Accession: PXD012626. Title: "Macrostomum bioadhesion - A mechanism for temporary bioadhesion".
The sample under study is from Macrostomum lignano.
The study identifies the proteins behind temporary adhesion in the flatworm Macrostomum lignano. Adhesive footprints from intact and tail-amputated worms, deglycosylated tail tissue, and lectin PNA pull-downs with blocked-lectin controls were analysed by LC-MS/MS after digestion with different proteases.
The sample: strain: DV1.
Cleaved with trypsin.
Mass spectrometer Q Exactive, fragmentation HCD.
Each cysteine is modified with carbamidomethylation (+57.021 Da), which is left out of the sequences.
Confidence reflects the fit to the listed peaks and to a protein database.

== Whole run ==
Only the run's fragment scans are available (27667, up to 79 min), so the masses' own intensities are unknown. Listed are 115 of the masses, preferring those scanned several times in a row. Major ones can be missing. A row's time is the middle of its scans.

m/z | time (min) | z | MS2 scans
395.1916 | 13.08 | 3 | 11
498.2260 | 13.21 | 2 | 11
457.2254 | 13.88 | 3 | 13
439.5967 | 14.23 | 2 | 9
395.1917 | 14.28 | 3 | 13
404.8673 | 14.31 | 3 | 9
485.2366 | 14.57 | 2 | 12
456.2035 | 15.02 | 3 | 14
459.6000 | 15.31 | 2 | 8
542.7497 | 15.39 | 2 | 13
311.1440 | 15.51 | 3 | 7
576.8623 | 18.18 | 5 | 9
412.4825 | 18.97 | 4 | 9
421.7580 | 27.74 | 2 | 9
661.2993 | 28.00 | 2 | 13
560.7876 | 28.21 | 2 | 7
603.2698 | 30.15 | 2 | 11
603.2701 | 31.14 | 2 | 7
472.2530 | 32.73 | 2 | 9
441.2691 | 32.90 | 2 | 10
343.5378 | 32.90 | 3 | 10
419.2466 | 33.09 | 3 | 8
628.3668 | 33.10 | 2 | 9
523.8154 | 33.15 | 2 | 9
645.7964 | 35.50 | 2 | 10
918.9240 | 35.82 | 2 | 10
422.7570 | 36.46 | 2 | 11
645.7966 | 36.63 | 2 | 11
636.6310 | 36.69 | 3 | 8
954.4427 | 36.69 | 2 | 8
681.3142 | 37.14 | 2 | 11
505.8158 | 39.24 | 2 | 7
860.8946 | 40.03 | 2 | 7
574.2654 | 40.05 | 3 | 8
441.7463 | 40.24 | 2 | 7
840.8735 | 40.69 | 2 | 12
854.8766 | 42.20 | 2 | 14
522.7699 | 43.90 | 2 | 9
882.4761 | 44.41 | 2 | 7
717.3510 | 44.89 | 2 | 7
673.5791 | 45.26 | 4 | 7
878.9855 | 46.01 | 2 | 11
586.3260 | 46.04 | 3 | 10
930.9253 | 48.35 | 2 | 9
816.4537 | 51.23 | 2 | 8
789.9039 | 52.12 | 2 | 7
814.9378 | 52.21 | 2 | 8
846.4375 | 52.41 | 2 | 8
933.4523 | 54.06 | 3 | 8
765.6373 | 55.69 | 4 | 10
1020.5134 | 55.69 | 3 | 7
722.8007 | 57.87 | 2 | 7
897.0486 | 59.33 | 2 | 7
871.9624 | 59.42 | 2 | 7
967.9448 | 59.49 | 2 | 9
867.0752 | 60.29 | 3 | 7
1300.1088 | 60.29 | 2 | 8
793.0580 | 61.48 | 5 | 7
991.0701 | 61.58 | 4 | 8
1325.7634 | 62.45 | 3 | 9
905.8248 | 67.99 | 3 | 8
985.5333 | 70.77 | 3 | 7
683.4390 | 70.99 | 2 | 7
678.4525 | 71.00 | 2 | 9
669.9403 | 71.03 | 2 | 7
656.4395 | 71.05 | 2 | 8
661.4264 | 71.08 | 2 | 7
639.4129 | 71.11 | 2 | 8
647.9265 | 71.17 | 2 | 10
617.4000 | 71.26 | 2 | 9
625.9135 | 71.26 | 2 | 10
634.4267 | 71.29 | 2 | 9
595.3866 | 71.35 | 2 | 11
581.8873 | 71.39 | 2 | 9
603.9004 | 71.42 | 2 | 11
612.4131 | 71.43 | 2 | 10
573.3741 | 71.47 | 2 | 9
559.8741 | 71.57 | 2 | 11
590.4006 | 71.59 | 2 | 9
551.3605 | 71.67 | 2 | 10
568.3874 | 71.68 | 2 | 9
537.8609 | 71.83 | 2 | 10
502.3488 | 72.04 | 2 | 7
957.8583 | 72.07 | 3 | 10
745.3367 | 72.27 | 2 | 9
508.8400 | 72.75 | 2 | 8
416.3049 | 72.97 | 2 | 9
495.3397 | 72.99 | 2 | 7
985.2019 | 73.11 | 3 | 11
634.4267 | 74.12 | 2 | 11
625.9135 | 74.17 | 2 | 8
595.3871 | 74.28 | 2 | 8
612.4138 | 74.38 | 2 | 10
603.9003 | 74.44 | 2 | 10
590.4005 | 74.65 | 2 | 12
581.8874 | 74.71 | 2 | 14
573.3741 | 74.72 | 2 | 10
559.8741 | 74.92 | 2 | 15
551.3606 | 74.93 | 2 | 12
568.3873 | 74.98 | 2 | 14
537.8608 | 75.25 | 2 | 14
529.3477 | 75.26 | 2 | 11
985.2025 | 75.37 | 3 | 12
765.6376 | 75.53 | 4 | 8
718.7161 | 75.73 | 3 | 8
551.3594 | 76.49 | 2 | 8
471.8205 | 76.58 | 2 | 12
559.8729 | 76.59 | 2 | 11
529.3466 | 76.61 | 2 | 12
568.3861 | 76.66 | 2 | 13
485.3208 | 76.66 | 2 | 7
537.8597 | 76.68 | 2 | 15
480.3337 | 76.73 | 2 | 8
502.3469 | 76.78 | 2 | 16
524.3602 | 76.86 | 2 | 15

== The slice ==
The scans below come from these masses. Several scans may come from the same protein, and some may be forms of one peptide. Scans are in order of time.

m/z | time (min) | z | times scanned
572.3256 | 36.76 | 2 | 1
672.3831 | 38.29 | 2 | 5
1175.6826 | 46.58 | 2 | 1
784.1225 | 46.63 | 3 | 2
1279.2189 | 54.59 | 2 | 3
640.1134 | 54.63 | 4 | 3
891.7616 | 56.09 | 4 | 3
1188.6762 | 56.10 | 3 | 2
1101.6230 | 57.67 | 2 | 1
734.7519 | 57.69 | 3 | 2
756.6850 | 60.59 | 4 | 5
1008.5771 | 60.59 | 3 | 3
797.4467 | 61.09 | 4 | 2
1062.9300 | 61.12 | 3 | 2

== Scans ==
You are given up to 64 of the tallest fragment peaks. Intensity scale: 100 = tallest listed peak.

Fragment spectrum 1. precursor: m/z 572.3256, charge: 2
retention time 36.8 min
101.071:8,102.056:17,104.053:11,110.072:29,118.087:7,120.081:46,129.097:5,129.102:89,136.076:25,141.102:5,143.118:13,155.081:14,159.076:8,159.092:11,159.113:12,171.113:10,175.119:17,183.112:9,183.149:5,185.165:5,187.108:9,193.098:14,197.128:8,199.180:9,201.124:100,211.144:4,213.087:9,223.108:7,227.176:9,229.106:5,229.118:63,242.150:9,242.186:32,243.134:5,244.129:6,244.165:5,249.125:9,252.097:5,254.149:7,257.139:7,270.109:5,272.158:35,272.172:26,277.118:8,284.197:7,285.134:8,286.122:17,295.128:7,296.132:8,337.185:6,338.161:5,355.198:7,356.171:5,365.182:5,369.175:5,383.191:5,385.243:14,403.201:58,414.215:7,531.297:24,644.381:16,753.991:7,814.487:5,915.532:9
Best hit: VETGILKPGMV
Probability correct: 99%
Other contenders: -
From: Elongation factor 1-alpha (A0A1I8GGZ6)
Explained peaks: Imm-E (102.056) | Imm-M (104.053) | y1 (118.087) | a2 (201.124) | b2 (229.118) | y2 (249.125) | internal GIL (284.197) | internal PGM (286.122) | b4-18 (369.175) | internal TGIL (385.243) | y4 (403.201) | internal KPGM (414.215) | y5 (531.297) | y6 (644.381) | y8 (814.487) | y9 (915.532)

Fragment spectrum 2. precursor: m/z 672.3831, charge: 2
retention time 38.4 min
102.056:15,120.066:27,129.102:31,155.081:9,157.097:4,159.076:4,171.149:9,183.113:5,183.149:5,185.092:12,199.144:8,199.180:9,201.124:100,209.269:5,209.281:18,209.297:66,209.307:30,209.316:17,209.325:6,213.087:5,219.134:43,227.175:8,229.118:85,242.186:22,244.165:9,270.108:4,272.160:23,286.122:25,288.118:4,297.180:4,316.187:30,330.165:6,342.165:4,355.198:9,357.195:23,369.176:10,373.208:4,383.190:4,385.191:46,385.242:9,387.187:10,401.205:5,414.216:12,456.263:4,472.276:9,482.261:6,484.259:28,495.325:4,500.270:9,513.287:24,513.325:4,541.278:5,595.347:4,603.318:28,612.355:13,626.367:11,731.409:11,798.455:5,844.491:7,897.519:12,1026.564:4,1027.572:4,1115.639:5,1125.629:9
Relative to scan 1, this peptide measures about 200.12 Da heavier. The peaks in common include scan 1's b2. Moved by the same mass: scan 1's y4 to 603.318 (y6 here), y5 to 731.409 (y7 here), y6 to 844.491 (y8 here), y9 to 1115.639 (y11 here).
Best hit: VETGILKPGMVVT
Probability correct: 99%
Other contenders: -
From: Elongation factor 1-alpha (A0A1I8GGZ6)
Explained peaks: y1-18 (102.056) | y1 (120.066) | a2 (201.124) | y2 (219.134) | b2 (229.118) | internal ETG-18 (270.108) | internal TGI (272.160) | internal PGM (286.122) | internal ETG (288.118) | b3 (330.165) | b4-18 (369.176) | internal PGMV (385.191) | internal TGIL (385.242) | b4 (387.187) | internal ETGI (401.205) | internal KPGM (414.216) | a5 (472.276) | b5-18 (482.261) | internal PGMVV (484.259) | b5 (500.270) | b6-18 (595.347) | y6 (603.318) | y7 (731.409) | y8 (844.491) | b10 (1026.564) | b10 isotope (1027.572) | y11 (1115.639) | b11 (1125.629)

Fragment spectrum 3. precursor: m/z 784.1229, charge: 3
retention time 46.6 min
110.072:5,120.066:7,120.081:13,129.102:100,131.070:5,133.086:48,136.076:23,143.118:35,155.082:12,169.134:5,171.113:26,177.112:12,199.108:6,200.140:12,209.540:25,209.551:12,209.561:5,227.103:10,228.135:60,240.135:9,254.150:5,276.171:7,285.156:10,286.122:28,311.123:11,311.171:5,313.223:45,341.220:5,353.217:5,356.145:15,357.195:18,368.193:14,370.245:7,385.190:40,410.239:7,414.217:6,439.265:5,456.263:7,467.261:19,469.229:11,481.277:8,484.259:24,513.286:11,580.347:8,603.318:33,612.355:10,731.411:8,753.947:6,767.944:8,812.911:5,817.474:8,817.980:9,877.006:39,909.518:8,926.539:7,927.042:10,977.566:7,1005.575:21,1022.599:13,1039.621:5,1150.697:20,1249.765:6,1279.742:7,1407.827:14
Compared with scan 2, this peptide measures about 1006.60 Da heavier. Shared peaks include that scan's y1, y6 and y7.
Best hit: IGGIGTVPVGRVETGILKPGMVVT
Probability correct: 90%
Other contenders: -
From: Elongation factor 1-alpha (A0A1I8GGZ6)
Explained peaks: y1 (120.066) | a2 (143.118) | b2 (171.113) | a3 (200.140) | b3 (228.135) | internal PVG (254.150) | internal GGIG (285.156) | internal PGM (286.122) | a4 (313.223) | b4 (341.220) | internal VPVG (353.217) | internal PGMV (385.190) | internal KPGM (414.217) | b6-18 (481.277) | internal PGMVV (484.259) | b7-18 (580.347) | y6 (603.318) | y7 (731.411) | y17^2 (877.006) | y18^2 (926.539) | y18^2 isotope (927.042) | y20^2 (1005.575)

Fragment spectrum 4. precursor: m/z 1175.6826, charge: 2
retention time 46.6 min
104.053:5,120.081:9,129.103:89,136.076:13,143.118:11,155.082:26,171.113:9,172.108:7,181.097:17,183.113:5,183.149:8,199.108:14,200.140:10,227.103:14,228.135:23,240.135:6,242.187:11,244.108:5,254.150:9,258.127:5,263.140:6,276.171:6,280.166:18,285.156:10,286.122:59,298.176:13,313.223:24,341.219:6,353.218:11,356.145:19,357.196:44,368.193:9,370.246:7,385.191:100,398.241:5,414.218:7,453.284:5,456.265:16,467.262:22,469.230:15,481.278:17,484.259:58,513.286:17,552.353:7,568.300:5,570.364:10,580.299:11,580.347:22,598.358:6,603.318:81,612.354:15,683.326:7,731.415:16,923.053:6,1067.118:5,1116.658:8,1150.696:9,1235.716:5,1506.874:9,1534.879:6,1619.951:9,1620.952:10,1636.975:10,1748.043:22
Same neutral mass as scan 3, at another charge and at about the same time. Shared peaks include that scan's b2, b3, b4, y6 and y7.
Best hit: IGGIGTVPVGRVETGILKPGMVVT
Probability correct: 90%
Other contenders: -
From: Elongation factor 1-alpha (A0A1I8GGZ6)
Explained peaks: Imm-M (104.053) | a2 (143.118) | b2 (171.113) | a3 (200.140) | b3 (228.135) | internal PVG (254.150) | internal TVP-18 (280.166) | internal GGIG (285.156) | internal PGM (286.122) | internal TVP (298.176) | a4 (313.223) | b4 (341.219) | internal VPVG (353.218) | a5 (370.246) | internal PGMV (385.191) | b5 (398.241) | internal KPGM (414.218) | b6-18 (481.278) | internal PGMVV (484.259) | a7 (570.364) | b7-18 (580.347) | b7 (598.358) | y6 (603.318) | y7 (731.415) | b19^2 (923.053) | b13 (1235.716) | b16 (1506.874) | b17 (1619.951) | b17 isotope (1620.952) | b18 (1748.043)

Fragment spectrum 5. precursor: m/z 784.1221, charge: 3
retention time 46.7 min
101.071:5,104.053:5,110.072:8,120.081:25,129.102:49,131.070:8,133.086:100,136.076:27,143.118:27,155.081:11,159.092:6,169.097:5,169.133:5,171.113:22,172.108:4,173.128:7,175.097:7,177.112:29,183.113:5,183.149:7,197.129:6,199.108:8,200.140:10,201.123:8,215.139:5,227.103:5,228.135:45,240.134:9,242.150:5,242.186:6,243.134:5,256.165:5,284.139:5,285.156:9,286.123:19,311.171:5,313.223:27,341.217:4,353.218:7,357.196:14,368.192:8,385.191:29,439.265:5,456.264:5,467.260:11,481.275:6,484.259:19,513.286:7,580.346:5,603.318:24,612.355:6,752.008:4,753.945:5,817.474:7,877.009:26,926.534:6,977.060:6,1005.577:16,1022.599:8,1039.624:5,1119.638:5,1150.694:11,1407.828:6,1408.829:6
Same precursor as scan 3 and at about the same time. Shared peaks include that scan's b2, b3, b4, y6, y17^2, y18^2 and y20^2.
Best hit: IGGIGTVPVGRVETGILKPGMVVT
Probability correct: 90%
Other contenders: -
From: Elongation factor 1-alpha (A0A1I8GGZ6)
Explained peaks: Imm-M (104.053) | a2 (143.118) | b2 (171.113) | a3 (200.140) | y2-18 (201.123) | b3 (228.135) | internal GGIG (285.156) | internal PGM (286.123) | a4 (313.223) | b4 (341.217) | internal VPVG (353.218) | internal PGMV (385.191) | b6-18 (481.275) | internal PGMVV (484.259) | b7-18 (580.346) | y6 (603.318) | b16^2 (753.945) | y17^2 (877.009) | y18^2 (926.534) | y19^2 (977.060) | y20^2 (1005.577)

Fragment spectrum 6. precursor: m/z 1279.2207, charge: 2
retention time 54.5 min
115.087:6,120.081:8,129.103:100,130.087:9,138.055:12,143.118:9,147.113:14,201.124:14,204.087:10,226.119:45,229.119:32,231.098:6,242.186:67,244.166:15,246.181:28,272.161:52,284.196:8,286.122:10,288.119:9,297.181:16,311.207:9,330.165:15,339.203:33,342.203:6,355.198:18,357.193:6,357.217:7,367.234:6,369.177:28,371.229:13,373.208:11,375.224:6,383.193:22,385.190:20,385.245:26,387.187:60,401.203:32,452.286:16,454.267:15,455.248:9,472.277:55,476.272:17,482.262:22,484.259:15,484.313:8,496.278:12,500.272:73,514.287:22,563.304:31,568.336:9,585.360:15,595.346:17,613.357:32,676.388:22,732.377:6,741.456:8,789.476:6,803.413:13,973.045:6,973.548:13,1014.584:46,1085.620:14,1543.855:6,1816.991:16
Against scan 2, the neutral mass is about 1213.68 Da heavier. Recurring here: that scan's b2, b3, b4 and b5. Shifted by that mass: that scan's y6 to 1816.991 (y17 here).
Best hit: VETGILKPGMVVTFAPQILSTEVK
Probability correct: 99%
Other contenders: -
From: Elongation factor 1-alpha (A0A1I8GGZ6)
Explained peaks: Imm-F (120.081) | y1-18 (129.103) | y1-17 (130.087) | y1 (147.113) | a2 (201.124) | internal PQ (226.119) | b2 (229.119) | internal ET (231.098) | internal LK (242.186) | y2 (246.181) | internal TGI (272.161) | internal GIL (284.196) | internal PGM (286.122) | internal ETG (288.119) | b3 (330.165) | internal PQI (339.203) | y3-18 (357.217) | b4-18 (369.177) | y3 (375.224) | internal PGMV (385.190) | internal TGIL (385.245) | b4 (387.187) | internal ETGI (401.203) | internal PQIL (452.286) | a5 (472.277) | y4 (476.272) | b5-18 (482.262) | internal PGMVV (484.259) | b5 (500.272) | y5 (563.304) | a6 (585.360) | b6-18 (595.346) | b6 (613.357) | y6 (676.388) | b7 (741.456) | y7 (789.476) | y18^2 (973.045) | y18^2 isotope (973.548) | y9 (1014.584) | y10 (1085.620) | b15 (1543.855) | y17 (1816.991)

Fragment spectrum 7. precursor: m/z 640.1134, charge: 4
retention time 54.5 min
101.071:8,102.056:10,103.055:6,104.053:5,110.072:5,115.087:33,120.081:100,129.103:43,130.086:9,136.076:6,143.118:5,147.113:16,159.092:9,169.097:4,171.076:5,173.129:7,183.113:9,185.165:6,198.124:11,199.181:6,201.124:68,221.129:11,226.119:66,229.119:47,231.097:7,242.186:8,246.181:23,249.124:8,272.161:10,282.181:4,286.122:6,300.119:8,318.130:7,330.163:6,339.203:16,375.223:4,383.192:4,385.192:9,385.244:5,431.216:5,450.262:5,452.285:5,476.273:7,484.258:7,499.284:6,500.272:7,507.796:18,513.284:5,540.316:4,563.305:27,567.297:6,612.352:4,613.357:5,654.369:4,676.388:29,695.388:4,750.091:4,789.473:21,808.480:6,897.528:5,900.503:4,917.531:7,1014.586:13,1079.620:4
Same neutral mass as scan 6, at another charge and at about the same time. Recurring here: scan 6's y1, y2, y3, y4, y5, y6, y7 and y9.
Best hit: VETGILKPGMVVTFAPQILSTEVK
Probability correct: 99%
Other contenders: -
From: Elongation factor 1-alpha (A0A1I8GGZ6)
Explained peaks: Imm-Q (101.071) | Imm-E (102.056) | Imm-M (104.053) | Imm-F (120.081) | y1-18 (129.103) | y1-17 (130.086) | y1 (147.113) | internal AP (169.097) | internal PQ-28 (198.124) | a2 (201.124) | internal TF-28 (221.129) | internal PQ (226.119) | b2 (229.119) | internal ET (231.097) | internal LK (242.186) | y2 (246.181) | internal TF (249.124) | internal TGI (272.161) | internal PGM (286.122) | internal STE-18 (300.119) | internal STE (318.130) | b3 (330.163) | internal PQI (339.203) | y3 (375.223) | internal PGMV (385.192) | internal TGIL (385.244) | internal LSTE (431.216) | y8-18^2 (450.262) | internal PQIL (452.285) | y4 (476.273) | internal PGMVV (484.258) | y9-17^2 (499.284) | b5 (500.272) | y9^2 (507.796) | y5 (563.305) | b6 (613.357) | b13-18^2 (654.369) | y6 (676.388) | y7 (789.473) | y8-17 (900.503) | y8 (917.531) | y9 (1014.586)

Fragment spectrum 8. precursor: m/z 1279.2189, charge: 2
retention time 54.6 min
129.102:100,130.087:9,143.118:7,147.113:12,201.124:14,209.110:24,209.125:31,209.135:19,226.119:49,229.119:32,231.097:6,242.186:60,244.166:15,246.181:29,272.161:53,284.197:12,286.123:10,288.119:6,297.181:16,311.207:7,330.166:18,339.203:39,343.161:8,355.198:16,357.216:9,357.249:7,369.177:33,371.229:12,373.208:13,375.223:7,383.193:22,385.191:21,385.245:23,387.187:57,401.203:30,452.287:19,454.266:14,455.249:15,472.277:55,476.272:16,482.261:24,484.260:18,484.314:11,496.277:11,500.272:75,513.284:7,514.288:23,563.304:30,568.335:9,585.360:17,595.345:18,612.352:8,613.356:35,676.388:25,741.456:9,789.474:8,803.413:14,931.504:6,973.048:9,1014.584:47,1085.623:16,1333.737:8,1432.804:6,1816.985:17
Same neutral mass as scan 7, in a different charge state and at about the same time. Recurring here: that scan's y1, y2, y3, y4, y5, y6, y7 and y9.
Best hit: VETGILKPGMVVTFAPQILSTEVK
Probability correct: 99%
Other contenders: -
From: Elongation factor 1-alpha (A0A1I8GGZ6)
Explained peaks: y1-18 (129.102) | y1-17 (130.087) | y1 (147.113) | a2 (201.124) | internal PQ (226.119) | b2 (229.119) | internal ET (231.097) | internal LK (242.186) | y2 (246.181) | internal TGI (272.161) | internal GIL (284.197) | internal PGM (286.123) | internal ETG (288.119) | b3 (330.166) | internal PQI (339.203) | y3-18 (357.216) | b4-18 (369.177) | y3 (375.223) | internal PGMV (385.191) | internal TGIL (385.245) | b4 (387.187) | internal ETGI (401.203) | internal PQIL (452.287) | a5 (472.277) | y4 (476.272) | b5-18 (482.261) | internal PGMVV (484.260) | b5 (500.272) | y5 (563.304) | a6 (585.360) | b6-18 (595.345) | b6 (613.356) | y6 (676.388) | b7 (741.456) | y7 (789.474) | y18^2 (973.048) | y9 (1014.584) | y10 (1085.623) | y12 (1333.737) | y13 (1432.804) | y17 (1816.985)

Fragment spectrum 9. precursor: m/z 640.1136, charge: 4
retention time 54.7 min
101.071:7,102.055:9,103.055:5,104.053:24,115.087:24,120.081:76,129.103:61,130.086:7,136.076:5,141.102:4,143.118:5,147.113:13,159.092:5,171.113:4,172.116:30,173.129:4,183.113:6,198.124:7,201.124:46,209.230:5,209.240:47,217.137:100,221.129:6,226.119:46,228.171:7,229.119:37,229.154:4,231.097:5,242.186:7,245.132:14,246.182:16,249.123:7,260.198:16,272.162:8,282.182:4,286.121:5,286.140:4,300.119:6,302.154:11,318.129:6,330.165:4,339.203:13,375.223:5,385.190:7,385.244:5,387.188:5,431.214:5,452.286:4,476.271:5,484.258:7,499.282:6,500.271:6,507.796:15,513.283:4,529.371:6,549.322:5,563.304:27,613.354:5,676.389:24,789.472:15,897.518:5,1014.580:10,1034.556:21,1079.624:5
Same precursor as scan 7 and at about the same time. Recurring here: scan 7's y2, y3, y4, y5, y6, y7, y9 and y9^2.
Best hit: VETGILKPGMVVTFAPQILSTEVK
Probability correct: 99%
Other contenders: -
From: Elongation factor 1-alpha (A0A1I8GGZ6)
Explained peaks: Imm-Q (101.071) | Imm-E (102.055) | Imm-M (104.053) | Imm-F (120.081) | y1-18 (129.103) | y1-17 (130.086) | y1 (147.113) | a2 (201.124) | y2-18 (228.171) | b2 (229.119) | y2-17 (229.154) | y2 (246.182) | internal TGI (272.162) | internal PGM (286.121) | internal STE-18 (300.119) | internal STE (318.129) | b3 (330.165) | internal PQI (339.203) | y3 (375.223) | internal PGMV (385.190) | internal TGIL (385.244) | b4 (387.188) | internal LSTE (431.214) | internal PQIL (452.286) | y4 (476.271) | internal PGMVV (484.258) | y9-17^2 (499.282) | b5 (500.271) | y9^2 (507.796) | y5 (563.304) | b6 (613.354) | y6 (676.389) | y7 (789.472) | y9 (1014.580)

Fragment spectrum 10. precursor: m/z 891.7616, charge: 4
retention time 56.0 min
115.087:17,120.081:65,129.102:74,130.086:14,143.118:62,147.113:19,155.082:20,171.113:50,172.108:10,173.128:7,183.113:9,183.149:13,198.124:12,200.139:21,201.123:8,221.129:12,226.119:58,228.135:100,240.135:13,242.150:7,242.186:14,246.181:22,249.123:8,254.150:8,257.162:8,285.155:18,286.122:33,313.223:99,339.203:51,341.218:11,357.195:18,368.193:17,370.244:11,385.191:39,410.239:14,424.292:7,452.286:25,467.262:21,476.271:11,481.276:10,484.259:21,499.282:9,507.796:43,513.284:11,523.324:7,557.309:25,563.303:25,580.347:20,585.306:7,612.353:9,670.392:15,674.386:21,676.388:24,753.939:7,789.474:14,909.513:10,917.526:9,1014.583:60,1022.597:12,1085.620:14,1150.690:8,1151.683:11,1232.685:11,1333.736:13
Compared with scan 6, this peptide measures about 1006.59 Da heavier. Shared peaks include scan 6's y1, y2, y4, y5, y6, y7, y9 and y10.
Best hit: IGGIGTVPVGRVETGILKPGMVVTFAPQILSTEVK
Probability correct: 90%
Other contenders: -
From: Elongation factor 1-alpha (A0A1I8GGZ6)
Explained peaks: Imm-F (120.081) | y1-18 (129.102) | y1-17 (130.086) | a2 (143.118) | y1 (147.113) | internal PG (155.082) | b2 (171.113) | internal TV-28 (173.128) | internal TV-18 (183.113) | internal PQ-28 (198.124) | a3 (200.139) | internal TV (201.123) | internal TF-28 (221.129) | internal PQ (226.119) | b3 (228.135) | internal QI (242.150) | internal LK (242.186) | y2 (246.181) | internal TF (249.123) | internal PVG (254.150) | internal GGIG (285.155) | internal PGM (286.122) | a4 (313.223) | internal PQI (339.203) | b4 (341.218) | internal PGMV (385.191) | internal APQI (410.239) | internal PQIL (452.286) | y4 (476.271) | b6-18 (481.276) | internal PGMVV (484.259) | y9^2 (507.796) | y5 (563.303) | b7-18 (580.347) | internal PGMVVT (585.306) | y6 (676.388) | b16^2 (753.939) | y7 (789.474) | y8 (917.526) | y9 (1014.583) | y10 (1085.620) | y11 (1232.685) | y12 (1333.736)

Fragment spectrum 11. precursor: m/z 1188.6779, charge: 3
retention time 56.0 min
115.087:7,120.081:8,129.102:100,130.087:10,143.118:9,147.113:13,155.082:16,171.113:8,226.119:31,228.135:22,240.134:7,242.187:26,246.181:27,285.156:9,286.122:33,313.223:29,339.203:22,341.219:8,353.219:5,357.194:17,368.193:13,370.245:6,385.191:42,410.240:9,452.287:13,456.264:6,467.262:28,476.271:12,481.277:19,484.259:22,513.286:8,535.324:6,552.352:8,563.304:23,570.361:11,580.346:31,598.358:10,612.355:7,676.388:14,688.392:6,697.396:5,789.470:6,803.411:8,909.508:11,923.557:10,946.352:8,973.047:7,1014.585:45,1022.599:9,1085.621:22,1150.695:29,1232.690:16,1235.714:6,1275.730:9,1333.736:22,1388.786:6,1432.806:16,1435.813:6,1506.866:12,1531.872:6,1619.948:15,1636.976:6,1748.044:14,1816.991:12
Same neutral mass as scan 10, in a different charge state and at about the same time. Shared peaks include scan 10's y4, y5, y6, y7, y9, y10, y11 and y12.
Best hit: IGGIGTVPVGRVETGILKPGMVVTFAPQILSTEVK
Probability correct: 99%
Other contenders: -
From: Elongation factor 1-alpha (A0A1I8GGZ6)
Explained peaks: Imm-F (120.081) | y1-18 (129.102) | y1-17 (130.087) | a2 (143.118) | y1 (147.113) | internal PG (155.082) | b2 (171.113) | internal PQ (226.119) | b3 (228.135) | internal LK (242.187) | y2 (246.181) | internal GGIG (285.156) | internal PGM (286.122) | a4 (313.223) | internal PQI (339.203) | b4 (341.219) | internal VPVG (353.219) | internal PGMV (385.191) | internal APQI (410.240) | internal PQIL (452.287) | y4 (476.271) | b6-18 (481.277) | internal PGMVV (484.259) | y5 (563.304) | a7 (570.361) | b7-18 (580.346) | b7 (598.358) | y6 (676.388) | b15-18^2 (688.392) | b15^2 (697.396) | y7 (789.470) | y18^2 (973.047) | y9 (1014.585) | y10 (1085.621) | y11 (1232.690) | b13 (1235.714) | b26^2 (1275.730) | y12 (1333.736) | y13 (1432.806) | b29-18^2 (1435.813) | b16 (1506.866) | y14 (1531.872) | b17 (1619.948) | b18 (1748.044) | y17 (1816.991)

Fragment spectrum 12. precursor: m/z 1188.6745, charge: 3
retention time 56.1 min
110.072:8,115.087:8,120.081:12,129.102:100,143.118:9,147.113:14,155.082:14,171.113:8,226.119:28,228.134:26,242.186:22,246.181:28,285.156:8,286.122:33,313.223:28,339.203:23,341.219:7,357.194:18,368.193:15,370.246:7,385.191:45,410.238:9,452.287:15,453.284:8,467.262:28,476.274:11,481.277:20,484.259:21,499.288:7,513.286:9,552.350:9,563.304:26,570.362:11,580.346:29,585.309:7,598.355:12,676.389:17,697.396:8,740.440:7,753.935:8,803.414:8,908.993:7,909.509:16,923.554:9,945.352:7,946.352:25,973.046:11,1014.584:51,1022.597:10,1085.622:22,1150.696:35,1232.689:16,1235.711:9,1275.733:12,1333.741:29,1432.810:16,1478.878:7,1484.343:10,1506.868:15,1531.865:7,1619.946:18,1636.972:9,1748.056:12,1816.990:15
Same precursor as scan 11 and at about the same time. Shared peaks include that scan's y9, y10, y11, y12, y13, y14, y17 and y18^2.
Best hit: IGGIGTVPVGRVETGILKPGMVVTFAPQILSTEVK
Probability correct: 99%
Other contenders: -
From: Elongation factor 1-alpha (A0A1I8GGZ6)
Explained peaks: Imm-F (120.081) | y1-18 (129.102) | a2 (143.118) | y1 (147.113) | internal PG (155.082) | b2 (171.113) | internal PQ (226.119) | b3 (228.134) | internal LK (242.186) | y2 (246.181) | internal GGIG (285.156) | internal PGM (286.122) | a4 (313.223) | internal PQI (339.203) | b4 (341.219) | internal PGMV (385.191) | internal APQI (410.238) | internal PQIL (452.287) | y4 (476.274) | b6-18 (481.277) | internal PGMVV (484.259) | b6 (499.288) | y5 (563.304) | a7 (570.362) | b7-18 (580.346) | internal PGMVVT (585.309) | b7 (598.355) | y6 (676.389) | b15^2 (697.396) | b16^2 (753.935) | y17^2 (908.993) | y18^2 (973.046) | y9 (1014.584) | y10 (1085.622) | y11 (1232.689) | b13 (1235.711) | b26^2 (1275.733) | y12 (1333.741) | y13 (1432.810) | a16 (1478.878) | b16 (1506.868) | y14 (1531.865) | b17 (1619.946) | b18 (1748.056) | y17 (1816.990)

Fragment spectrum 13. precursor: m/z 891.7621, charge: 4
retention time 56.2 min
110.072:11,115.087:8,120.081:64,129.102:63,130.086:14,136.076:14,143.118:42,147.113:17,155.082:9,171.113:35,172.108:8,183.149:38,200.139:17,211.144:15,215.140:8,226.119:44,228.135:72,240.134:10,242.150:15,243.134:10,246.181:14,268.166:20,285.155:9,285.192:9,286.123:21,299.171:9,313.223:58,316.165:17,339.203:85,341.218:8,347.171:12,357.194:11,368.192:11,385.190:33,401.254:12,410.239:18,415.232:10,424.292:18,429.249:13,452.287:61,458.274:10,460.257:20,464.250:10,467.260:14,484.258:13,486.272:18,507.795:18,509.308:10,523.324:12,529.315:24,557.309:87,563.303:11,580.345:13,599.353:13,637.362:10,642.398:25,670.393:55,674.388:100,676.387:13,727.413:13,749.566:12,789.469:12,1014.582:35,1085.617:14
Same precursor as scan 10 and at about the same time. Shared peaks include that scan's y1, y2, y5, y6, y7, y9, y9^2 and y10.
Best hit: IGGIGTVPVGRVETGILKPGMVVTFAPQILSTEVK
Probability correct: 90%
Other contenders: -
From: Elongation factor 1-alpha (A0A1I8GGZ6)
Explained peaks: Imm-F (120.081) | y1-18 (129.102) | y1-17 (130.086) | a2 (143.118) | y1 (147.113) | b2 (171.113) | a3 (200.139) | b3 (228.135) | y2 (246.181) | internal GGIG (285.155) | internal PGM (286.123) | a4 (313.223) | internal FAP (316.165) | internal PQI (339.203) | b4 (341.218) | internal PGMV (385.190) | internal APQI (410.239) | internal PQIL (452.287) | internal PGMVV (484.258) | y9^2 (507.795) | y5 (563.303) | b7-18 (580.345) | y6 (676.387) | y7 (789.469) | y9 (1014.582) | y10 (1085.617)

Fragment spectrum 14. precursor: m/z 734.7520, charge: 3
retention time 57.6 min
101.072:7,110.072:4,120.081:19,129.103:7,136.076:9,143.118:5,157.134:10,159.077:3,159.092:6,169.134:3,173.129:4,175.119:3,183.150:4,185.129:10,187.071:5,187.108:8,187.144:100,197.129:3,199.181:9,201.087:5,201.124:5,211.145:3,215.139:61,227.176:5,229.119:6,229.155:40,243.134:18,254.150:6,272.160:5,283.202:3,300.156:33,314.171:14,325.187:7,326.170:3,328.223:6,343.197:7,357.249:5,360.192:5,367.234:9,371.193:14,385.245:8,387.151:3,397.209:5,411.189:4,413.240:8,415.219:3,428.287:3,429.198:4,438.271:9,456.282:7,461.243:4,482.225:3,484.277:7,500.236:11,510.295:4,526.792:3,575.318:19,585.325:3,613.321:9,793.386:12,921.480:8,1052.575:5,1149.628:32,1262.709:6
Best hit: TLIEALDAIIPPERPTDKPL
Probability correct: 90%
Other contenders: -
From: Elongation factor 1-alpha (A0A1I8GGZ6)
Explained peaks: internal AL-28 (157.134) | internal DA-28 (159.077) | internal AL (185.129) | internal DA (187.071) | a2 (187.144) | b2-18 (197.129) | internal LI-28 (199.181) | internal EA (201.087) | internal LD-28 (201.124) | y2-18 (211.145) | b2 (215.139) | internal LI (227.176) | internal LD (229.119) | y2 (229.155) | internal IE (243.134) | internal ALD (300.156) | internal IEA (314.171) | b3 (328.223) | y3 (357.249) | internal ALDA (371.193) | internal LDAI (413.240) | internal EALD (429.198) | b5-18 (510.295) | y9^2 (526.792) | y10^2 (575.318) | y9 (1052.575) | y10 (1149.628) | y11 (1262.709)

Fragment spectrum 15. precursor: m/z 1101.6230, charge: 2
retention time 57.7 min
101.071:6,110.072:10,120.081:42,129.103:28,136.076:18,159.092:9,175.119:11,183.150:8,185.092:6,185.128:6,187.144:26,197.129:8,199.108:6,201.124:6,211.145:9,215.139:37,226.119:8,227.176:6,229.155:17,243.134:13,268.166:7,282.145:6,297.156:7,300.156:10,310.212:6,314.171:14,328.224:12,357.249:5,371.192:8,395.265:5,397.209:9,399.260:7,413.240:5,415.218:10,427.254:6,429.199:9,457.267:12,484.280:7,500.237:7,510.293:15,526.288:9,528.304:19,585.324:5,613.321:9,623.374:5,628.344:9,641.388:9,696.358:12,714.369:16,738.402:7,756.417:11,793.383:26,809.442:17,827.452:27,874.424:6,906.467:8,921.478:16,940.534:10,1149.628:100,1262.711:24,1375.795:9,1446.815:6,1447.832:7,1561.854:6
Same neutral mass as scan 14, in a different charge state and at about the same time. Recurring here: that scan's b2, b3, y2, y3, y10 and y11.
Best hit: TLIEALDAIIPPERPTDKPL
Probability correct: 99%
Other contenders: -
From: Elongation factor 1-alpha (A0A1I8GGZ6)
Explained peaks: internal AL (185.128) | a2 (187.144) | b2-18 (197.129) | internal PT (199.108) | y2-18 (211.145) | b2 (215.139) | internal LI (227.176) | y2 (229.155) | internal IE (243.134) | internal ALD (300.156) | b3-18 (310.212) | internal IEA (314.171) | b3 (328.224) | y3 (357.249) | internal ALDA (371.192) | internal AIIP (395.265) | internal LDAI (413.240) | internal LIEA (427.254) | internal EALD (429.199) | b4 (457.267) | b5-18 (510.293) | b5 (528.304) | b6-18 (623.374) | b6 (641.388) | b7-18 (738.402) | b7 (756.417) | b8-18 (809.442) | b8 (827.452) | b9 (940.534) | y10 (1149.628) | y11 (1262.711) | y12 (1375.795) | y14 (1561.854)

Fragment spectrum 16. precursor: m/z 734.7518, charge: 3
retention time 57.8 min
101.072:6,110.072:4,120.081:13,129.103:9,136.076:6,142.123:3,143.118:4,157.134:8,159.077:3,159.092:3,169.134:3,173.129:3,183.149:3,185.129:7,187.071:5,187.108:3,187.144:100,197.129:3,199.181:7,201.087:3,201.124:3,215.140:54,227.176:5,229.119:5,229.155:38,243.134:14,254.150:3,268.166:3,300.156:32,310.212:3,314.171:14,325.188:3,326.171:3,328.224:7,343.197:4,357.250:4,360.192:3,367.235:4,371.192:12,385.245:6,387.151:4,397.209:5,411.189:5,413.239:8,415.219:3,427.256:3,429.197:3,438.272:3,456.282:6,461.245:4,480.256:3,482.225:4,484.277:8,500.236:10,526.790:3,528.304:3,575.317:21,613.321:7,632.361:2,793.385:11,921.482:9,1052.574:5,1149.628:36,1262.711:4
The same precursor as scan 14 and at about the same time. The peaks in common include scan 14's b3, y2, y3, y9, y9^2, y10, y10^2 and y11.
Best hit: TLIEALDAIIPPERPTDKPL
Probability correct: 90%
Other contenders: -
From: Elongation factor 1-alpha (A0A1I8GGZ6)
Explained peaks: internal AL-28 (157.134) | internal DA-28 (159.077) | internal AL (185.129) | internal DA (187.071) | a2 (187.144) | b2-18 (197.129) | internal LI-28 (199.181) | internal EA (201.087) | internal LD-28 (201.124) | b2 (215.140) | internal LI (227.176) | internal LD (229.119) | y2 (229.155) | internal IE (243.134) | internal ALD (300.156) | b3-18 (310.212) | internal IEA (314.171) | b3 (328.224) | y3 (357.250) | internal ALDA (371.192) | internal LDAI (413.239) | internal LIEA (427.256) | internal EALD (429.197) | internal PPER (480.256) | y9^2 (526.790) | b5 (528.304) | y10^2 (575.317) | y9 (1052.574) | y10 (1149.628) | y11 (1262.711)

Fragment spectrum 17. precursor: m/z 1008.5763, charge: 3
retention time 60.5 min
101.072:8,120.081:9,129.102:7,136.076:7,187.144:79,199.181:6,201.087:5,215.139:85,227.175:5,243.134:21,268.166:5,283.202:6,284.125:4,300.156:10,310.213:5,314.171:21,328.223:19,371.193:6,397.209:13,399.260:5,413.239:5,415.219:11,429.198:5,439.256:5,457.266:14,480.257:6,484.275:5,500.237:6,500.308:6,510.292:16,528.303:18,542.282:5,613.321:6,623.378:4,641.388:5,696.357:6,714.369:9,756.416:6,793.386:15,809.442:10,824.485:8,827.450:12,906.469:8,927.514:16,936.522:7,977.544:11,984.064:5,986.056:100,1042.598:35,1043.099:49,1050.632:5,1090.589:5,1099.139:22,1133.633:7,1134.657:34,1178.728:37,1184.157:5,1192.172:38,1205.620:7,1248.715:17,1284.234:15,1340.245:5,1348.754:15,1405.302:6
Compared with scan 14, this peptide measures about 821.47 Da heavier. The peaks in common include that scan's b2 and b3. Shifted by that mass, divided by the ion's charge: that scan's y2 to 1050.632 (y9 here), y3 to 1178.728 (y10 here), y10^2 to 986.056 (y17^2 here).
Best hit: TLIEALDAIIPPERPTDKPLRLPLQDV
Probability correct: 90%
Other contenders: -
From: Elongation factor 1-alpha (A0A1I8GGZ6)
Explained peaks: Imm-Q (101.072) | a2 (187.144) | internal LI-28 (199.181) | internal EA (201.087) | b2 (215.139) | internal LI (227.175) | internal IE (243.134) | internal ALD (300.156) | b3-18 (310.213) | internal IEA (314.171) | b3 (328.223) | internal ALDA (371.193) | internal LDAI (413.239) | internal EALD (429.198) | b4-18 (439.256) | b4 (457.266) | internal PPER (480.257) | a5 (500.308) | b5-18 (510.292) | b5 (528.303) | b6-18 (623.378) | b6 (641.388) | b7 (756.416) | b8-18 (809.442) | y14^2 (824.485) | b8 (827.450) | y17-17^2 (977.544) | y17^2 (986.056) | y18^2 (1042.598) | y18^2 isotope (1043.099) | y9 (1050.632) | y19^2 (1099.139) | y20^2 (1134.657) | y10 (1178.728) | y21^2 (1192.172) | y22^2 (1248.715) | y23^2 (1284.234) | y24-17^2 (1340.245) | y24^2 (1348.754) | y25^2 (1405.302)

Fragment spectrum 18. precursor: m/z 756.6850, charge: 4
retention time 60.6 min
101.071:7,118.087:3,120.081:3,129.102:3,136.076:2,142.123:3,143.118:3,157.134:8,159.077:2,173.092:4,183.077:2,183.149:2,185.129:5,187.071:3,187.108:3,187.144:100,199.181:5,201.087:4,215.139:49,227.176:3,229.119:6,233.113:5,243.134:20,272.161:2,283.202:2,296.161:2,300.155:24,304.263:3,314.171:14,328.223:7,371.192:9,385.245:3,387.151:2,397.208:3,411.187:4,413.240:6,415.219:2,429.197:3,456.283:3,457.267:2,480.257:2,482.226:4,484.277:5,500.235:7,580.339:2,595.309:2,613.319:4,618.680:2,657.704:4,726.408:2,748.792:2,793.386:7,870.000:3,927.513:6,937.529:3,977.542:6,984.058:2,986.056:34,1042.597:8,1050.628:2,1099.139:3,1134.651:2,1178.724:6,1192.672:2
The same neutral mass as scan 17, in a different charge state and at about the same time. Shared peaks include scan 17's b3, b4, y9, y10, y17^2, y18^2, y19^2 and y20^2.
Best hit: TLIEALDAIIPPERPTDKPLRLPLQDV
Probability correct: 90%
Other contenders: -
From: Elongation factor 1-alpha (A0A1I8GGZ6)
Explained peaks: Imm-Q (101.071) | y1 (118.087) | internal AL-28 (157.134) | internal DA-28 (159.077) | internal EA-28 (173.092) | internal EA-18 (183.077) | internal AL (185.129) | internal DA (187.071) | a2 (187.144) | internal LI-28 (199.181) | internal EA (201.087) | b2 (215.139) | internal LI (227.176) | internal LD (229.119) | y2 (233.113) | internal IE (243.134) | internal IEA-18 (296.161) | internal ALD (300.155) | internal IEA (314.171) | b3 (328.223) | internal ALDA (371.192) | internal LDAI (413.240) | internal EALD (429.197) | b4 (457.267) | internal PPER (480.257) | y17^3 (657.704) | y16^2 (937.529) | y17-17^2 (977.542) | y17^2 (986.056) | y18^2 (1042.597) | y9 (1050.628) | y19^2 (1099.139) | y20^2 (1134.651) | y10 (1178.724)

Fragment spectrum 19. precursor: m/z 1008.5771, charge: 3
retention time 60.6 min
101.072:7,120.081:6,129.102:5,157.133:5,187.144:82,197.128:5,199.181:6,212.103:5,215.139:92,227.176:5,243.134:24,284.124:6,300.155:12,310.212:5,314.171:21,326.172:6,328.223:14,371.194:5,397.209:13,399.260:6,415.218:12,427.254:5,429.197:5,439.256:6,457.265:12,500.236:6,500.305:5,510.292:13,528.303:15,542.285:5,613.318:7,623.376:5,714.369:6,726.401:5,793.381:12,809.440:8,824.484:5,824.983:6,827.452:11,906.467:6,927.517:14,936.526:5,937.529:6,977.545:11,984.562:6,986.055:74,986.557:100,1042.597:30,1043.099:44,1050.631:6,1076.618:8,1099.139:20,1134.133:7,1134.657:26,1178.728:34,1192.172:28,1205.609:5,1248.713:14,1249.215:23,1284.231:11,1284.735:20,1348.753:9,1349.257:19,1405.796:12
Same neutral mass as scan 18, in a different charge state and at about the same time. Shared peaks include scan 18's b4, y9, y10, y16^2, y17^2, y18^2, y19^2 and y20^2.
Best hit: TLIEALDAIIPPERPTDKPLRLPLQDV
Probability correct: 99%
Other contenders: -
From: Elongation factor 1-alpha (A0A1I8GGZ6)
Explained peaks: Imm-Q (101.072) | a2 (187.144) | b2-18 (197.128) | internal LI-28 (199.181) | b2 (215.139) | internal LI (227.176) | internal IE (243.134) | internal ALD (300.155) | b3-18 (310.212) | internal IEA (314.171) | b3 (328.223) | internal ALDA (371.194) | internal LIEA (427.254) | internal EALD (429.197) | b4-18 (439.256) | b4 (457.265) | a5 (500.305) | b5-18 (510.292) | b5 (528.303) | b6-18 (623.376) | b8-18 (809.440) | y14^2 (824.484) | y14^2 isotope (824.983) | b8 (827.452) | y16^2 (937.529) | y17-17^2 (977.545) | y17^2 (986.055) | y17^2 isotope (986.557) | y18^2 (1042.597) | y18^2 isotope (1043.099) | y9 (1050.631) | y19^2 (1099.139) | y20^2 (1134.657) | y10 (1178.728) | y21^2 (1192.172) | y22^2 (1248.713) | y22^2 isotope (1249.215) | y23^2 (1284.231) | y23^2 isotope (1284.735) | y24^2 (1348.753) | y24^2 isotope (1349.257)

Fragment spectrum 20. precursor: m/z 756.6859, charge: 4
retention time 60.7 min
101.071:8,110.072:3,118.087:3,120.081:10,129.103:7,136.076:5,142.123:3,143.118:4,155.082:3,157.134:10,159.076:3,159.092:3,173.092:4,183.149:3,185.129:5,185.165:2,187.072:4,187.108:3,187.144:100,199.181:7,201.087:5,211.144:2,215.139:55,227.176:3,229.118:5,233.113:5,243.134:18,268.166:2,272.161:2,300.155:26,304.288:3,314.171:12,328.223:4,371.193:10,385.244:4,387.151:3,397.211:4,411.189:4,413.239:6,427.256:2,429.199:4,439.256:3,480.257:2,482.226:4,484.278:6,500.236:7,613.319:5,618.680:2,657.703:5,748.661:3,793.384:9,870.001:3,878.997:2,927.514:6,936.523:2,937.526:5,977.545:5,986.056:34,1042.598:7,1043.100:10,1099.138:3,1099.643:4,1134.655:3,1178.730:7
The same precursor as scan 18 and at about the same time. The peaks in common include scan 18's y2, y10, y16^2, y17^2, y17^3, y18^2, y19^2 and y20^2.
Best hit: TLIEALDAIIPPERPTDKPLRLPLQDV
Probability correct: 90%
Other contenders: -
From: Elongation factor 1-alpha (A0A1I8GGZ6)
Explained peaks: Imm-Q (101.071) | y1 (118.087) | internal AL-28 (157.134) | internal DA-28 (159.076) | internal EA-28 (173.092) | internal IP-28 (183.149) | internal AL (185.129) | internal DA (187.072) | a2 (187.144) | internal LI-28 (199.181) | internal EA (201.087) | internal IP (211.144) | b2 (215.139) | internal LI (227.176) | internal LD (229.118) | y2 (233.113) | internal IE (243.134) | internal ALD (300.155) | internal IEA (314.171) | b3 (328.223) | internal ALDA (371.193) | internal LDAI (413.239) | internal LIEA (427.256) | internal EALD (429.199) | b4-18 (439.256) | internal PPER (480.257) | y17^3 (657.703) | y16^2 (937.526) | y17-17^2 (977.545) | y17^2 (986.056) | y18^2 (1042.598) | y18^2 isotope (1043.100) | y19^2 (1099.138) | y19^2 isotope (1099.643) | y20^2 (1134.655) | y10 (1178.730)

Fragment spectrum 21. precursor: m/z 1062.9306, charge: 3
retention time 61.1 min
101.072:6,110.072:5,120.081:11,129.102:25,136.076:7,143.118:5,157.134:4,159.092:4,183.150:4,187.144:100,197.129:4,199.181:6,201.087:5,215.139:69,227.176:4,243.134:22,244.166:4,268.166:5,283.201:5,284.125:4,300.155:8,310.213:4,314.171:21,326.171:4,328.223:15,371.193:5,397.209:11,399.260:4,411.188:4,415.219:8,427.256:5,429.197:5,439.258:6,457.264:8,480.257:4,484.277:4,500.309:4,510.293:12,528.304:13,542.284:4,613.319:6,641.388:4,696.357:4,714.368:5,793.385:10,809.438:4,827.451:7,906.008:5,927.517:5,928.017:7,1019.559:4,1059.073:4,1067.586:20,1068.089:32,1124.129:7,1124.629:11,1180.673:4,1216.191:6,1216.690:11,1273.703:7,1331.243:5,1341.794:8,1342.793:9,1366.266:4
Relative to scan 20, this peptide measures about 163.06 Da heavier. The peaks in common include scan 20's b2 and b3. Shifted by that mass, divided by the ion's charge: that scan's y10 to 1341.794 (y11 here), y17^2 to 1067.586 (y18^2 here), y18^2 to 1124.129 (y19^2 here), y19^2 to 1180.673 (y20^2 here), y20^2 to 1216.191 (y21^2 here).
Best hit: TLIEALDAIIPPERPTDKPLRLPLQDVY
Probability correct: 90%
Other contenders: -
From: Elongation factor 1-alpha (A0A1I8GGZ6)
Explained peaks: Imm-Q (101.072) | Imm-Y (136.076) | a2 (187.144) | b2-18 (197.129) | internal LI-28 (199.181) | internal EA (201.087) | b2 (215.139) | internal LI (227.176) | internal IE (243.134) | internal ALD (300.155) | b3-18 (310.213) | internal IEA (314.171) | b3 (328.223) | internal ALDA (371.193) | internal LIEA (427.256) | internal EALD (429.197) | b4-18 (439.258) | b4 (457.264) | internal PPER (480.257) | a5 (500.309) | b5-18 (510.293) | b5 (528.304) | b6 (641.388) | b8-18 (809.438) | b8 (827.451) | y15^2 (906.008) | y18-17^2 (1059.073) | y18^2 (1067.586) | y18^2 isotope (1068.089) | y19^2 (1124.129) | y19^2 isotope (1124.629) | y20^2 (1180.673) | y21^2 (1216.191) | y21^2 isotope (1216.690) | y22^2 (1273.703) | y11 (1341.794) | y11 isotope (1342.793)

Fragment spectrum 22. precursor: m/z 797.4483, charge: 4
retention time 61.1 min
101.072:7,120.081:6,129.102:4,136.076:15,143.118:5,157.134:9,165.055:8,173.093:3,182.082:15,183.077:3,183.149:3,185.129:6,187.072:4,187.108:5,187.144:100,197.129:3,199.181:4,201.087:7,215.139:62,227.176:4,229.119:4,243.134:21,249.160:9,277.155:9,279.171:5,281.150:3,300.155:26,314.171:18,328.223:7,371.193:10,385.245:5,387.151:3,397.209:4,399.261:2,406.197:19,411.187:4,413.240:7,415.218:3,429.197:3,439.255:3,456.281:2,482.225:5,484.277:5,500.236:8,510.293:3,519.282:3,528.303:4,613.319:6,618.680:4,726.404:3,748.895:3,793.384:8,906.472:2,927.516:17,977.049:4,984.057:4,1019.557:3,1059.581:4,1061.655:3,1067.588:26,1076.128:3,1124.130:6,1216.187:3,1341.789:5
Same neutral mass as scan 21, at another charge and at about the same time. The peaks in common include that scan's b2, b3, b5, y11, y18^2, y19^2 and y21^2.
Best hit: TLIEALDAIIPPERPTDKPLRLPLQDVY
Probability correct: 90%
Other contenders: -
From: Elongation factor 1-alpha (A0A1I8GGZ6)
Explained peaks: Imm-Q (101.072) | Imm-Y (136.076) | internal AL-28 (157.134) | internal EA-28 (173.093) | y1 (182.082) | internal EA-18 (183.077) | internal AL (185.129) | internal DA (187.072) | a2 (187.144) | b2-18 (197.129) | internal LI-28 (199.181) | internal EA (201.087) | b2 (215.139) | internal LI (227.176) | internal LD (229.119) | internal IE (243.134) | y2 (281.150) | internal ALD (300.155) | internal IEA (314.171) | b3 (328.223) | internal ALDA (371.193) | internal LDAI (413.240) | internal EALD (429.197) | b4-18 (439.255) | b5-18 (510.293) | b5 (528.303) | y18^2 (1067.588) | y19^2 (1124.130) | y21^2 (1216.187) | y11 (1341.789)

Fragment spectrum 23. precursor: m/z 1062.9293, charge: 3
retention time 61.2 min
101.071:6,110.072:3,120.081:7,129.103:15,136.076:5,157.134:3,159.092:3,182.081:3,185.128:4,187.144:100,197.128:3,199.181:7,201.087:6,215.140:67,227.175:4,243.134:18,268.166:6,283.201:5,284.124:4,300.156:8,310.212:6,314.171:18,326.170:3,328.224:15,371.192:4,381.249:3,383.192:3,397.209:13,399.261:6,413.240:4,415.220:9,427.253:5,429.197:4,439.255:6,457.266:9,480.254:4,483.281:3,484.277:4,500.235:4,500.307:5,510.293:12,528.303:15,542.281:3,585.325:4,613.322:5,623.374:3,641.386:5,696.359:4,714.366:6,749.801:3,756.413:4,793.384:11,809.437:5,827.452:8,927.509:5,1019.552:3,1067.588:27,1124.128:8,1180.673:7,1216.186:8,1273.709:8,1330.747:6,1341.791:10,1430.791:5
Same neutral mass as scan 22, in a different charge state and at about the same time. Shared peaks include scan 22's b2, b3, b5, y1, y11, y18^2, y19^2 and y21^2.
Best hit: TLIEALDAIIPPERPTDKPLRLPLQDVY
Probability correct: 90%
Other contenders: -
From: Elongation factor 1-alpha (A0A1I8GGZ6)
Explained peaks: Imm-Q (101.071) | Imm-Y (136.076) | internal AL-28 (157.134) | y1 (182.081) | internal AL (185.128) | a2 (187.144) | b2-18 (197.128) | internal LI-28 (199.181) | internal EA (201.087) | b2 (215.140) | internal LI (227.175) | internal IE (243.134) | internal ALD (300.156) | b3-18 (310.212) | internal IEA (314.171) | b3 (328.224) | internal ALDA (371.192) | internal LDAI (413.240) | internal LIEA (427.253) | internal EALD (429.197) | b4-18 (439.255) | b4 (457.266) | internal PPER (480.254) | a5 (500.307) | b5-18 (510.293) | b5 (528.303) | b6-18 (623.374) | b6 (641.386) | b7 (756.413) | b8-18 (809.437) | b8 (827.452) | y18^2 (1067.588) | y19^2 (1124.128) | y20^2 (1180.673) | y21^2 (1216.186) | y22^2 (1273.709) | y11 (1341.791)

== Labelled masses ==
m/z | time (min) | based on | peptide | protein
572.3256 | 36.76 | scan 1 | VETGILKPGMV | Elongation factor 1-alpha (A0A1I8GGZ6)
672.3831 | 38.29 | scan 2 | VETGILKPGMVVT | Elongation factor 1-alpha (A0A1I8GGZ6)
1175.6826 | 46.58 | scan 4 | IGGIGTVPVGRVETGILKPGMVVT | Elongation factor 1-alpha (A0A1I8GGZ6)
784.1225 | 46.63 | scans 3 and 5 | IGGIGTVPVGRVETGILKPGMVVT | Elongation factor 1-alpha (A0A1I8GGZ6)
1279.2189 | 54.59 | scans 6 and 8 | VETGILKPGMVVTFAPQILSTEVK | Elongation factor 1-alpha (A0A1I8GGZ6)
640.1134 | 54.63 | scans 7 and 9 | VETGILKPGMVVTFAPQILSTEVK | Elongation factor 1-alpha (A0A1I8GGZ6)
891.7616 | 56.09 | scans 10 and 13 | IGGIGTVPVGRVETGILKPGMVVTFAPQILSTEVK | Elongation factor 1-alpha (A0A1I8GGZ6)
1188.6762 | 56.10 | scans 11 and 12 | IGGIGTVPVGRVETGILKPGMVVTFAPQILSTEVK | Elongation factor 1-alpha (A0A1I8GGZ6)
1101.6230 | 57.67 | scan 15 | TLIEALDAIIPPERPTDKPL | Elongation factor 1-alpha (A0A1I8GGZ6)
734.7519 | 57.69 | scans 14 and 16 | TLIEALDAIIPPERPTDKPL | Elongation factor 1-alpha (A0A1I8GGZ6)
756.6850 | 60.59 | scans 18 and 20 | TLIEALDAIIPPERPTDKPLRLPLQDV | Elongation factor 1-alpha (A0A1I8GGZ6)
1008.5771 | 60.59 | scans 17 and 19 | TLIEALDAIIPPERPTDKPLRLPLQDV | Elongation factor 1-alpha (A0A1I8GGZ6)
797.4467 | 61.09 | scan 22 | TLIEALDAIIPPERPTDKPLRLPLQDVY | Elongation factor 1-alpha (A0A1I8GGZ6)
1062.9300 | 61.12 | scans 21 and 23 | TLIEALDAIIPPERPTDKPLRLPLQDVY | Elongation factor 1-alpha (A0A1I8GGZ6)

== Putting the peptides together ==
- Scans 1, 2, 3, 4, 5, 6, 7, 8, 9, 10, 11, 12, 13, 14, 15, 16, 17, 18, 19, 20, 21, 22 and 23: 8 peptides of Elongation factor 1-alpha (A0A1I8GGZ6). These scans cover residues 234-261 and 263-297 of its 961 residues.